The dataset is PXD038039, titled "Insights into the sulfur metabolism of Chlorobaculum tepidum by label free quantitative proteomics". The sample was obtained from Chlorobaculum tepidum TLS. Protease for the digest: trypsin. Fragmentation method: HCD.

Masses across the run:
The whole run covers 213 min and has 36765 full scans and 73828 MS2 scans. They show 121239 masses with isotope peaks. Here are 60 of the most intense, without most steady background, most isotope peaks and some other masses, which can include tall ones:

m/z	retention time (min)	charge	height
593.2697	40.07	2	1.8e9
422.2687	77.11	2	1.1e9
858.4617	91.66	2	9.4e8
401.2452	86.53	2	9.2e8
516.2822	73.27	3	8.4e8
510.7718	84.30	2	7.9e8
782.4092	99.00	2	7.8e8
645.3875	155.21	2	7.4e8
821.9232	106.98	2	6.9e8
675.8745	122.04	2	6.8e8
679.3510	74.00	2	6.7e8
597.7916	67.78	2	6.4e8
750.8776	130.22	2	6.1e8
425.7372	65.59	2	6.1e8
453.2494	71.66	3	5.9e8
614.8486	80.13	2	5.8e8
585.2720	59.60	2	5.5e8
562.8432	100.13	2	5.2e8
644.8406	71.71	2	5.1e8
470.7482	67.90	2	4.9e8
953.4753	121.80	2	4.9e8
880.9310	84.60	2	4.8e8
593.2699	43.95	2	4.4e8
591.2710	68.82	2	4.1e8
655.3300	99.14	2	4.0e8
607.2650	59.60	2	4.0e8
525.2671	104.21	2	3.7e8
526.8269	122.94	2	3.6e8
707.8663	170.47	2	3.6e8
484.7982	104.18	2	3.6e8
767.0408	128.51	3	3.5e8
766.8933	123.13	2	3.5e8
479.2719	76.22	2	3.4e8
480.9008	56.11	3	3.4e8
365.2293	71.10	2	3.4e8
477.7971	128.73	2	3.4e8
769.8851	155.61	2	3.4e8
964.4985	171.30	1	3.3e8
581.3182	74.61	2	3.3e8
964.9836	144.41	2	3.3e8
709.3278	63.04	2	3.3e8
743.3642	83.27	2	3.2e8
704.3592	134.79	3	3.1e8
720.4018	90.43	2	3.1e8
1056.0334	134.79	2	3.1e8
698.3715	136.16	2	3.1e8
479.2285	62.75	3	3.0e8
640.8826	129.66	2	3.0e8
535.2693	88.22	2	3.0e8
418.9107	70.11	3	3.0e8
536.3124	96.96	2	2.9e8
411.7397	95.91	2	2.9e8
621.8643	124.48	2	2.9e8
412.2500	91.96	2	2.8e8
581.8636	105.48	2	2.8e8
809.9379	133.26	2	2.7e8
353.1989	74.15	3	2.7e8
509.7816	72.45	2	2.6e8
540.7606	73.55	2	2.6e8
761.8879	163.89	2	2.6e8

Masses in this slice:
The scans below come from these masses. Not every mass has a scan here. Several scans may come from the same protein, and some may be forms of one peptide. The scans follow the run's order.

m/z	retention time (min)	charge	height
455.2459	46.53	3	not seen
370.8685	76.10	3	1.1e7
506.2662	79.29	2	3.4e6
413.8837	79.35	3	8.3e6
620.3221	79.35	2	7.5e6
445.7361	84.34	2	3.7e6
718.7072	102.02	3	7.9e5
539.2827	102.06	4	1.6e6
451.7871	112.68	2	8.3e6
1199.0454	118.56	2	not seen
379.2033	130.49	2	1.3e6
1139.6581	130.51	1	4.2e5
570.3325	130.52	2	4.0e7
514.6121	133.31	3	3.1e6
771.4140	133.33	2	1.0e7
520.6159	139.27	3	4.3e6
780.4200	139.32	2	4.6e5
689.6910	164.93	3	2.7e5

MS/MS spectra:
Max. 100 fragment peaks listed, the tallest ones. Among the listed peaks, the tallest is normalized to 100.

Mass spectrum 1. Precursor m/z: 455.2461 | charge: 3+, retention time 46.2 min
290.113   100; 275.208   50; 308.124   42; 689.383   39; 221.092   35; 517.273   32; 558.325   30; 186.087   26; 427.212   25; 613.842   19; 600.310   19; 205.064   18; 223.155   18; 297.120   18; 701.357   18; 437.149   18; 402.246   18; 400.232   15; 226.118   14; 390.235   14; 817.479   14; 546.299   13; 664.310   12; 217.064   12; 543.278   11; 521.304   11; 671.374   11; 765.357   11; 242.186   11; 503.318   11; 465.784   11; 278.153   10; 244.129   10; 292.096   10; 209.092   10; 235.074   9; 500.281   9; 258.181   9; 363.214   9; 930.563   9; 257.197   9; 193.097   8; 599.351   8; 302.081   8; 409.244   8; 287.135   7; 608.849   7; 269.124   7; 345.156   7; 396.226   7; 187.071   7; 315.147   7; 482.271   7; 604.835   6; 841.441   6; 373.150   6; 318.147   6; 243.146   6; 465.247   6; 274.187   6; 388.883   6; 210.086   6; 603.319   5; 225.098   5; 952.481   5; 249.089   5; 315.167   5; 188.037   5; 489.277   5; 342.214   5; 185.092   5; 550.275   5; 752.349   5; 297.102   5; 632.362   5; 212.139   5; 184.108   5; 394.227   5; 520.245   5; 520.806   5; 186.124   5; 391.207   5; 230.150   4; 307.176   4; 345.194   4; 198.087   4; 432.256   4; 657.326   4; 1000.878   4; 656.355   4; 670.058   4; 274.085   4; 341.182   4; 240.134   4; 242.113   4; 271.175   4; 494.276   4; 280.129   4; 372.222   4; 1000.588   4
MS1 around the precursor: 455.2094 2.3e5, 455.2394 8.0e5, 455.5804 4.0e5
Best match: M(ox)TGQLKGELDKK
Reliability: 99%
Close rivals: none
From: Lipoprotein (CT1178, Q8KD76)
Peak annotations: 275.208 -> y2; 689.383 -> y6; 558.325 -> y10^2+; 600.310 -> b11-H2O^2+; 390.235 -> y3; 817.479 -> y7; 521.304 -> y9-NH3^2+; 671.374 -> y6-H2O; 503.318 -> y4; 465.784 -> y8^2+; 258.181 -> y2-NH3; 930.563 -> y8; 257.197 -> y2-H2O; 409.244 -> y7^2+; 287.135 -> internal TGQ; 608.849 -> y11^2+; 269.124 -> internal TGQ-H2O; 249.089 -> b2; 315.167 -> internal KGE; 185.092 -> b2-CH4SO; 632.362 -> y5; 520.806 -> y9-H2O^2+; 345.194 -> y6^2+; 242.113 -> b3-CH4SO; 372.222 -> y3-H2O
Further peaks fit a co-eluting peptide: NKVGTVTM(ox)DQVR/3 at m/z 455.24, with 243.146 -> b2; 274.187 -> y2; 342.214 -> b3; 402.246 -> y3; 500.281 -> b5; 517.273 -> y4; 599.351 -> b6; 664.310 -> y5; 765.357 -> y6

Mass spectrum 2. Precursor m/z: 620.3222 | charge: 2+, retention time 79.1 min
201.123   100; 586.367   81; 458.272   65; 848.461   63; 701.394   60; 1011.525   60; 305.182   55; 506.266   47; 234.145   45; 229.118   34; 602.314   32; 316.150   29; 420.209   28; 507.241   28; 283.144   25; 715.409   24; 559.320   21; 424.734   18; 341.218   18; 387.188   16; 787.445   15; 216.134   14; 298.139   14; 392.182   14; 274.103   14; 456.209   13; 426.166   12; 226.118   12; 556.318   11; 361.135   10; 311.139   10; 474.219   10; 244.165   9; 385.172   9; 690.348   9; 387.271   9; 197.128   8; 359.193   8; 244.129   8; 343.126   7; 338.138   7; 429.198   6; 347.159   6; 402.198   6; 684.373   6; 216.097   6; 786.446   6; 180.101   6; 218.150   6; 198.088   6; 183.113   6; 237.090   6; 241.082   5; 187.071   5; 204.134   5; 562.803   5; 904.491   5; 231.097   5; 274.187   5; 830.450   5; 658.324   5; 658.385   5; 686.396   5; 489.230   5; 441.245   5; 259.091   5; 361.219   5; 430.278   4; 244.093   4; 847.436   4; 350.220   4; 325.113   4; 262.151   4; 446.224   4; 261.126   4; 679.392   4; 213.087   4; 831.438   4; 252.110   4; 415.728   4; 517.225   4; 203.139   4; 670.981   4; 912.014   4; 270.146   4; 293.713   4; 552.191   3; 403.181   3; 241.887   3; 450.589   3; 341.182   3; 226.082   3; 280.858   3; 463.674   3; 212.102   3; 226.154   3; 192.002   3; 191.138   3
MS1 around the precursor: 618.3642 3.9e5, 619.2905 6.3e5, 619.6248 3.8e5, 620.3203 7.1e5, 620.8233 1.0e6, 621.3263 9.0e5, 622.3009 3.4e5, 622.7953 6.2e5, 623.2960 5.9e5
Best match: DIYFDKPVSR
Reliability: 99%
Close rivals: none
From: Lipoprotein (CT1178, Q8KD76)
Peak annotations: 201.123 -> a2; 586.367 -> y5; 458.272 -> y4; 848.461 -> y7; 701.394 -> y6; 1011.525 -> y8; 506.266 -> y8^2+; 229.118 -> b2; 283.144 -> internal YF-CO; 424.734 -> y7^2+; 216.134 -> internal DK-CO; 392.182 -> b3; 426.166 -> internal YFD; 311.139 -> internal YF; 197.128 -> internal PV; 244.129 -> internal DK; 684.373 -> y6-NH3; 562.803 -> y9^2+; 830.450 -> y7-H2O; 441.245 -> y4-NH3; 361.219 -> y3; 262.151 -> y2; 831.438 -> y7-NH3; 415.728 -> y7-H2O^2+; 341.182 -> internal DKP; 226.154 -> internal KP
Further peaks fit a co-eluting peptide: LM(ox)AHDENNEAGVGDLVR/3 at m/z 619.29, with 261.126 -> b2; 274.187 -> y2; 387.271 -> y3; 559.320 -> y5; 658.385 -> y6; 715.409 -> y7; 786.446 -> y8

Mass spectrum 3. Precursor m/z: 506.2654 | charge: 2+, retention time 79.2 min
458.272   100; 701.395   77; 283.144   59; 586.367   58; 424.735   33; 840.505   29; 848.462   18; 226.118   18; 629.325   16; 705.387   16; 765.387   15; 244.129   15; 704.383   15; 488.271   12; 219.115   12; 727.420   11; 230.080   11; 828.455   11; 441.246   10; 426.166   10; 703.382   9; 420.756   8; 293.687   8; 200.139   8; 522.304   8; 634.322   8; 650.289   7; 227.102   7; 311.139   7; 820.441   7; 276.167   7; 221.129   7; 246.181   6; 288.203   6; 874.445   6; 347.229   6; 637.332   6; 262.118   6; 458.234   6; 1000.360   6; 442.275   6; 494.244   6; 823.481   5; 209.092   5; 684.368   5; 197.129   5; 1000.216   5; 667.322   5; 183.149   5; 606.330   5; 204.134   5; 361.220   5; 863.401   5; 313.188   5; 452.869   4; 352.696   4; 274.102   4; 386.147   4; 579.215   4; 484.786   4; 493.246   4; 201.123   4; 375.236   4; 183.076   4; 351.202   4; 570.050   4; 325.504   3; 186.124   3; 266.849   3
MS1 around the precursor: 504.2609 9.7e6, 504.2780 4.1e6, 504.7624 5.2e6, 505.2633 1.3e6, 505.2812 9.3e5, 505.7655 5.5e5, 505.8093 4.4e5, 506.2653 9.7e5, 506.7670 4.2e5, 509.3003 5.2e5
Compared with scan 2, the neutral mass is about 228.11 Da lighter. The peaks in common include scan 2's y3, y4, y5, y6, y7 and y7^2+.
Best match: YFDKPVSR
Reliability: 99%
Close rivals: none
From: Lipoprotein (CT1178, Q8KD76)
Peak annotations: 458.272 -> y4; 701.395 -> y6; 283.144 -> a2; 586.367 -> y5; 424.735 -> y7^2+; 848.462 -> y7; 244.129 -> internal DK; 441.246 -> y4-NH3; 426.166 -> b3; 293.687 -> y5^2+; 311.139 -> b2; 221.129 -> y4-NH3^2+; 684.368 -> y6-NH3; 197.129 -> internal PV; 361.220 -> y3; 351.202 -> y6^2+

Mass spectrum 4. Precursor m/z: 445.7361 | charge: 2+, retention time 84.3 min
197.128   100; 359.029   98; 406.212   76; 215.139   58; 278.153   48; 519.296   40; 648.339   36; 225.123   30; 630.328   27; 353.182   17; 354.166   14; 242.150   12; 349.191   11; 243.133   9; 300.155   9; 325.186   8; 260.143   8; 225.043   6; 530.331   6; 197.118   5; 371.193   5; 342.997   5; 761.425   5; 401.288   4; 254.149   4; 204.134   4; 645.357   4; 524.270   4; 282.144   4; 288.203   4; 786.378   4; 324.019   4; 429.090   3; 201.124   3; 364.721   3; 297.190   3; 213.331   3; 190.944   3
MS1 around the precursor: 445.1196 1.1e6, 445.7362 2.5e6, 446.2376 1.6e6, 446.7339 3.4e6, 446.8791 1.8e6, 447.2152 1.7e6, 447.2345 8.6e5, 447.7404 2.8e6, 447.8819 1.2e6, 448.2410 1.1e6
Best match: ELELGAMK
Reliability: 99%
Close rivals: none
From: Lipoprotein (CT1178, Q8KD76)
Peak annotations: 406.212 -> y4; 215.139 -> a2; 278.153 -> y2; 519.296 -> y5; 648.339 -> y6; 225.123 -> b2-H2O; 630.328 -> y6-H2O; 354.166 -> b3-H2O; 242.150 -> internal LGA; 349.191 -> y3; 243.133 -> b2; 300.155 -> internal ELG; 260.143 -> y2-H2O; 371.193 -> internal ELGA; 761.425 -> y7; 524.270 -> b5-H2O; 282.144 -> internal ELG-H2O

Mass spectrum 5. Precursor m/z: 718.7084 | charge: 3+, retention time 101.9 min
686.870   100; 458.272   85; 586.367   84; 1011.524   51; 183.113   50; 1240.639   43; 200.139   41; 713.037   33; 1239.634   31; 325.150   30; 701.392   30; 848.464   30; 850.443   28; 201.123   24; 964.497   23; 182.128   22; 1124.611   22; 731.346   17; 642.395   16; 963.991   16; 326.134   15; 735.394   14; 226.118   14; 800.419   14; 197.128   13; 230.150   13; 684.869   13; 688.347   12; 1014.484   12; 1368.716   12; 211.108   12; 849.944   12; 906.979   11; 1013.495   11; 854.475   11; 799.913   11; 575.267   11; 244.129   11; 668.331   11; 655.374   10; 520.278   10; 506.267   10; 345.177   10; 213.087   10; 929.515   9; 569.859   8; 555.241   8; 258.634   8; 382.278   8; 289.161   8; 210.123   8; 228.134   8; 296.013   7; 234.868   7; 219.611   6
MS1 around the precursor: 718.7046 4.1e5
Compared with scan 2, the neutral mass is about 914.47 Da heavier. The peaks in common include scan 2's y4, y5, y6, y7, y8 and y8^2+.
Best match: QVDITETKDIYFDKPVSR
Reliability: 99%
Close rivals: none
From: Lipoprotein (CT1178, Q8KD76)
Peak annotations: 458.272 -> y4; 586.367 -> y5; 1011.524 -> y8; 1240.639 -> y10 iso1; 200.139 -> a2; 713.037 -> prec-NH3^3+; 1239.634 -> y10; 325.150 -> b3-H2O; 701.392 -> y6; 848.464 -> y7; 964.497 -> y16^2+ iso1; 1124.611 -> y9; 963.991 -> y16^2+; 326.134 -> b3-NH3; 197.128 -> internal PV; 230.150 -> internal TK; 211.108 -> b2-NH3; 849.944 -> y14^2+; 244.129 -> internal KD; 668.331 -> b6-H2O; 520.278 -> internal KDIY; 506.267 -> y8^2+; 345.177 -> internal TKD; 210.123 -> b2-H2O; 228.134 -> b2

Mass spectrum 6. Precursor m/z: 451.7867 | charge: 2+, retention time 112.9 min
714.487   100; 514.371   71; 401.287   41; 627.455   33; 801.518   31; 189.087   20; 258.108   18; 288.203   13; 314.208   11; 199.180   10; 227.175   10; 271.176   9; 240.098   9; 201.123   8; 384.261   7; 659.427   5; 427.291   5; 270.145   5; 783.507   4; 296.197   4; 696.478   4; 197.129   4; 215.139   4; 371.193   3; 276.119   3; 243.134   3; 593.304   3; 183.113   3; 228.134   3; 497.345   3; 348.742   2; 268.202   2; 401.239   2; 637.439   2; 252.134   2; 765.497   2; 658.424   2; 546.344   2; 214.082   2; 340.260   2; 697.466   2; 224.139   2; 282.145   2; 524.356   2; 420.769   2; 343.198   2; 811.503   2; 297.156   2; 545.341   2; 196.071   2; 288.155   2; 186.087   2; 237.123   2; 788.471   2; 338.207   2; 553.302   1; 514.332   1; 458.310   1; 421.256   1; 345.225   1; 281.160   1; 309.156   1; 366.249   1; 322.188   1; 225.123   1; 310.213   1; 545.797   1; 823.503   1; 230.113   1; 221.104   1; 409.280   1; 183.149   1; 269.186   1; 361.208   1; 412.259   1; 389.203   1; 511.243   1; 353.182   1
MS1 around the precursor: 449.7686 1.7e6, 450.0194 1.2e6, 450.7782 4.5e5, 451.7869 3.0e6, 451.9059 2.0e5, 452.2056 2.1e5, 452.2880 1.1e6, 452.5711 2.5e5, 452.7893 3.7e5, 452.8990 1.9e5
Best match: TSSLLLIR
Reliability: 99%
Close rivals: none
From: Lipoprotein (CT1178, Q8KD76)
Peak annotations: 714.487 -> y6; 514.371 -> y4; 401.287 -> y3; 627.455 -> y5; 801.518 -> y7; 189.087 -> b2; 258.108 -> b3-H2O; 288.203 -> y2; 314.208 -> internal SLL; 199.180 -> internal LL-CO; 227.175 -> internal LL; 271.176 -> y2-NH3; 201.123 -> internal SL; 384.261 -> y3-NH3; 427.291 -> internal SLLL; 270.145 -> internal SSL-H2O; 783.507 -> y7-H2O; 296.197 -> internal SLL-H2O; 696.478 -> y6-H2O; 371.193 -> b4-H2O; 276.119 -> b3; 183.113 -> internal SL-H2O; 497.345 -> y4-NH3; 348.742 -> y6-H2O^2+; 401.239 -> internal SSLL; 340.260 -> internal LLL; 697.466 -> y6-NH3; 288.155 -> internal SSL; 361.208 -> a4; 389.203 -> b4

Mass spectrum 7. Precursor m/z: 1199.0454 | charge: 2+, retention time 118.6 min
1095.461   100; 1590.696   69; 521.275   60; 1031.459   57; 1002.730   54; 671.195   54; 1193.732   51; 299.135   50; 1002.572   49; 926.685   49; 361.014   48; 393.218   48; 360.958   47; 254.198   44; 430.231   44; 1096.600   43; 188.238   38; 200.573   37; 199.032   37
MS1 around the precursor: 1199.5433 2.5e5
Best match: LTNTVDVMDEAISDQEDQM(ox)VK
Reliability: 60%
Close rivals: none of these (prob. 40%)
From: Lipoprotein (CT1178, Q8KD76), if the peptide is right
Peak annotations: 1095.461 -> y9; 1590.696 -> y14-CH4SO; 521.275 -> y4; 1031.459 -> y9-CH4SO; 393.218 -> y3; 430.231 -> b4

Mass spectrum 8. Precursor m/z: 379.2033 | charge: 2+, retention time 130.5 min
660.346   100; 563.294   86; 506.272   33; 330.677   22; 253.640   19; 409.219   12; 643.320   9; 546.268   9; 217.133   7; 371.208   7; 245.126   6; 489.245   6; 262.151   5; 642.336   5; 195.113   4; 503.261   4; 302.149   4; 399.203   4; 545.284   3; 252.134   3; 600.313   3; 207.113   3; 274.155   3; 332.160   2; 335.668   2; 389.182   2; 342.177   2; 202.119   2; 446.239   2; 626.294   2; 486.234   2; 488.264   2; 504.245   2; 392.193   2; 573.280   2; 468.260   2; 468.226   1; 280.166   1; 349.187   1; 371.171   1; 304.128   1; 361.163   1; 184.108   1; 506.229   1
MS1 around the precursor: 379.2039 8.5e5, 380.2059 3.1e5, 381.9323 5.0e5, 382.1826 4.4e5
Best match: PPGPFSR
Reliability: 99%
Close rivals: none
From: Lipoprotein (CT1178, Q8KD76)
Peak annotations: 660.346 -> y6; 563.294 -> y5; 506.272 -> y4; 330.677 -> y6^2+; 253.640 -> y4^2+; 409.219 -> y3; 643.320 -> y6-NH3; 546.268 -> y5-NH3; 245.126 -> y2-NH3; 489.245 -> y4-NH3; 262.151 -> y2; 642.336 -> y6-H2O; 195.113 -> b2; 302.149 -> internal GPF; 399.203 -> internal PGPF; 545.284 -> y5-H2O; 252.134 -> b3; 332.160 -> internal PFS; 389.182 -> internal GPFS; 486.234 -> internal PGPFS; 488.264 -> y4-H2O; 392.193 -> y3-NH3; 349.187 -> b4

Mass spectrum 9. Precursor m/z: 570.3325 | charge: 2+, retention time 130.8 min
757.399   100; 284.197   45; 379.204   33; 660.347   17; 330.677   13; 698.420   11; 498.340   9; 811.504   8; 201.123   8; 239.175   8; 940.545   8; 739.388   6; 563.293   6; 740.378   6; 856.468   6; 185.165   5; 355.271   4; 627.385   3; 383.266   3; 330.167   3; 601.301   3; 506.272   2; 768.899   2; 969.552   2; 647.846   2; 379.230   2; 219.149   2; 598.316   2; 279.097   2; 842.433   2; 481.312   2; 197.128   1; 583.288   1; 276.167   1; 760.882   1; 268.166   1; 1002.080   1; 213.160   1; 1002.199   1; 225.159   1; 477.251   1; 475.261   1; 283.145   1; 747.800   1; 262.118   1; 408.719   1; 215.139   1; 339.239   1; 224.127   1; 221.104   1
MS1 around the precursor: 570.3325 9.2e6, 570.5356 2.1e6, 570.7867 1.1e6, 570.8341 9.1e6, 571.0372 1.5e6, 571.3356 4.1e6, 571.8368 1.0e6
Compared with scan 8, the neutral mass is about 382.26 Da heavier. The two peak together, so the shorter may have broken off the longer in the ion source. Recurring here: that scan's y4, y5, y6 and y6^2+.
Best match: GILVPPGPFSR
Reliability: 99%
Close rivals: none
From: Lipoprotein (CT1178, Q8KD76)
Peak annotations: 757.399 -> y7; 284.197 -> b3; 379.204 -> y7^2+; 660.347 -> y6; 330.677 -> y6^2+; 739.388 -> y7-H2O; 563.293 -> y5; 740.378 -> y7-NH3; 856.468 -> y8; 185.165 -> internal LV-CO; 355.271 -> a4; 383.266 -> b4; 506.272 -> y4; 969.552 -> y9; 197.128 -> internal VP; 583.288 -> internal PPGPFS; 213.160 -> internal LV
Further peaks fit a co-eluting peptide: SLELAEPLLR/2 at m/z 570.84, with 201.123 -> b2; 330.167 -> b3; 498.340 -> y4; 627.385 -> y5; 698.420 -> y6; 811.504 -> y7; 940.545 -> y8

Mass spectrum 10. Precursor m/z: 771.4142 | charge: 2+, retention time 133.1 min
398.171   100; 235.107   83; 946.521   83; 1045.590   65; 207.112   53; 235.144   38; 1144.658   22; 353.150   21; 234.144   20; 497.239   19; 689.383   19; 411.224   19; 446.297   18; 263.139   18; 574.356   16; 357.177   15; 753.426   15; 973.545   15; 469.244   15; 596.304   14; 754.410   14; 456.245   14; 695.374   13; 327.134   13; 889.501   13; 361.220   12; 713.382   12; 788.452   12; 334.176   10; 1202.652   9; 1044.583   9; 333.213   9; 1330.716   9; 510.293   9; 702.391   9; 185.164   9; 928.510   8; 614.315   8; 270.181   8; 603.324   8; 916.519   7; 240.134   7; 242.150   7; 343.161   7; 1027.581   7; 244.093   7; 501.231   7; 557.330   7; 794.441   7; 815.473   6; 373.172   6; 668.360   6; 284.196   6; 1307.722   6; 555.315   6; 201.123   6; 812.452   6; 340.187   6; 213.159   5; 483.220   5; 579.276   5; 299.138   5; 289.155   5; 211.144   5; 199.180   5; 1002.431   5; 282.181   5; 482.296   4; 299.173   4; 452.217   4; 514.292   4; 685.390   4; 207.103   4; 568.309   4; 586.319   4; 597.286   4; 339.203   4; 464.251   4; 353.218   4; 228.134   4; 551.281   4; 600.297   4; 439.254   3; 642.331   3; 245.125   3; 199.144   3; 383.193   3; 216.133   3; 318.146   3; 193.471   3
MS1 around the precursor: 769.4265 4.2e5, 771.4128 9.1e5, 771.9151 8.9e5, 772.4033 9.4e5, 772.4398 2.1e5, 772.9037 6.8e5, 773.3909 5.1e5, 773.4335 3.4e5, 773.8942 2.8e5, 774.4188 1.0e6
Best match: AYYVVGTVDQLVSK
Reliability: 99%
Close rivals: none
From: Lipoprotein (CT1178, Q8KD76)
Peak annotations: 398.171 -> b3; 235.107 -> b2; 946.521 -> y9; 1045.590 -> y10; 207.112 -> a2; 235.144 -> internal YV-CO; 1144.658 -> y11; 234.144 -> y2; 497.239 -> b4; 689.383 -> y6; 446.297 -> y4; 263.139 -> internal YV; 574.356 -> y5; 357.177 -> internal DQL; 469.244 -> a4; 596.304 -> b5; 456.245 -> internal VDQL; 327.134 -> internal YY; 889.501 -> y8; 788.452 -> y7; 333.213 -> y3; 185.164 -> internal LV-CO; 928.510 -> y9-H2O; 242.150 -> internal QL; 343.161 -> internal VDQ; 1027.581 -> y10-H2O; 244.093 -> internal DQ; 557.330 -> y5-NH3; 373.172 -> internal GTVD; 1307.722 -> y12; 201.123 -> internal TV; 213.159 -> internal LV; 299.138 -> internal YY-CO; 514.292 -> y10-H2O^2+; 568.309 -> a5; 199.144 -> internal VV; 216.133 -> y2-H2O

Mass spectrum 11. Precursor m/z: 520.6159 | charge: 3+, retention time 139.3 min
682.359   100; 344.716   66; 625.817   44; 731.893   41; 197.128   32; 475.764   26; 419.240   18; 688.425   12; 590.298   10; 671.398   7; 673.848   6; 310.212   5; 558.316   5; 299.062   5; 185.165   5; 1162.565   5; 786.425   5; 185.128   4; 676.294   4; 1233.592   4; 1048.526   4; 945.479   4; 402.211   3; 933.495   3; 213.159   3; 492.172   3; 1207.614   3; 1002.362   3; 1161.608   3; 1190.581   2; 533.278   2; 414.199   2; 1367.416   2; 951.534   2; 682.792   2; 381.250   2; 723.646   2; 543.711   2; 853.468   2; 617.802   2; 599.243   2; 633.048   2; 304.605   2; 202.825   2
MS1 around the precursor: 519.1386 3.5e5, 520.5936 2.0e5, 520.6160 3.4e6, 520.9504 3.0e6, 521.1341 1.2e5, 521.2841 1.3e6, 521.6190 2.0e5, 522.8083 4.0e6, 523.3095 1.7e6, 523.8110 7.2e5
Best match: PVLANDFDLRPFR
Reliability: 99%
Close rivals: none
From: Lipoprotein (CT1178, Q8KD76)
Peak annotations: 682.359 -> y11^2+; 344.716 -> y5^2+; 625.817 -> y10^2+; 731.893 -> y12^2+; 197.128 -> b2; 475.764 -> y7^2+; 419.240 -> y3; 688.425 -> y5; 590.298 -> y9^2+; 671.398 -> y5-NH3; 673.848 -> y11-NH3^2+; 310.212 -> b3; 558.316 -> y4-NH3; 185.165 -> internal VL-CO; 1162.565 -> y9-NH3; 786.425 -> y6-NH3; 185.128 -> internal LA; 1233.592 -> y10-NH3; 1048.526 -> y8-NH3; 402.211 -> y3-NH3; 933.495 -> y7-NH3; 213.159 -> internal VL; 492.172 -> internal NDFD; 533.278 -> y8^2+; 414.199 -> internal LAND; 381.250 -> b4

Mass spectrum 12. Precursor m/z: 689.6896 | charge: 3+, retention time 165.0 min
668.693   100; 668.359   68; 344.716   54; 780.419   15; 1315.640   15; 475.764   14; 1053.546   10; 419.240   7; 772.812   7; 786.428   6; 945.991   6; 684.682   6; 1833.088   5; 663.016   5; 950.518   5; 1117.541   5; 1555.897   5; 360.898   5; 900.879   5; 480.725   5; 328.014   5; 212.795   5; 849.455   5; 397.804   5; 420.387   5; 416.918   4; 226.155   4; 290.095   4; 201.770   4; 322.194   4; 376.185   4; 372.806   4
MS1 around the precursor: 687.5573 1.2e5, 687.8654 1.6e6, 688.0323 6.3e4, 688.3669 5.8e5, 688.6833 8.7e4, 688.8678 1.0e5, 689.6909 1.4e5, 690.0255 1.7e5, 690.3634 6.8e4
Against scan 11, this peptide measures about 507.22 Da heavier. Recurring here: that scan's y3, y5^2+ and y7^2+.
Best match: FGM(ox)RPVLANDFDLRPFR
Reliability: 90%
Close rivals: none
From: Lipoprotein (CT1178, Q8KD76)
Peak annotations: 668.693 -> prec-CH4SO^3+ iso1; 668.359 -> prec-CH4SO^3+; 344.716 -> y5^2+; 780.419 -> y13^2+; 1315.640 -> b12-CH4SO; 475.764 -> y7^2+; 1053.546 -> b10-CH4SO; 419.240 -> y3; 786.428 -> y6-NH3; 950.518 -> y7; 1117.541 -> b10; 376.185 -> internal FDL

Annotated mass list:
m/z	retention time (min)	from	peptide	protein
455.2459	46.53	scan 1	M(ox)TGQLKGELDKK	Lipoprotein (Q8KD76)
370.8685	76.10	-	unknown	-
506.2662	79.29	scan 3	YFDKPVSR	Lipoprotein (Q8KD76)
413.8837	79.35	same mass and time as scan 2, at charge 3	DIYFDKPVSR	Lipoprotein (Q8KD76)
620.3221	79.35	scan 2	DIYFDKPVSR	Lipoprotein (Q8KD76)
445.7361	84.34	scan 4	ELELGAMK	Lipoprotein (Q8KD76)
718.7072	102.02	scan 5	QVDITETKDIYFDKPVSR	Lipoprotein (Q8KD76)
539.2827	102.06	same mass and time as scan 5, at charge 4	QVDITETKDIYFDKPVSR	Lipoprotein (Q8KD76)
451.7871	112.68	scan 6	TSSLLLIR	Lipoprotein (Q8KD76)
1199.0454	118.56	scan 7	LTNTVDVMDEAISDQEDQM(ox)VK (uncertain)	Lipoprotein (Q8KD76), if the peptide is right
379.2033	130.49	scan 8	PPGPFSR	Lipoprotein (Q8KD76)
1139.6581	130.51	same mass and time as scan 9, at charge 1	GILVPPGPFSR	Lipoprotein (Q8KD76)
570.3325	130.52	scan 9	GILVPPGPFSR	Lipoprotein (Q8KD76)
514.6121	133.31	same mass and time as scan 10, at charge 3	AYYVVGTVDQLVSK	Lipoprotein (Q8KD76)
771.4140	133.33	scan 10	AYYVVGTVDQLVSK	Lipoprotein (Q8KD76)
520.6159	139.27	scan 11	PVLANDFDLRPFR	Lipoprotein (Q8KD76)
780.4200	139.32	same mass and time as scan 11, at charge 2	PVLANDFDLRPFR	Lipoprotein (Q8KD76)
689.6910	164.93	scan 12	FGM(ox)RPVLANDFDLRPFR	Lipoprotein (Q8KD76)

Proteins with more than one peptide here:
- Scans 1, 2, 3, 4, 5, 6, 8, 9, 10, 11 and 12: 11 peptides of Lipoprotein (CT1178, Q8KD76). These scans cover residues 125-144, 178-202, 204-238 and 257-264 of its 281 residues. Scan 7 may belong here too.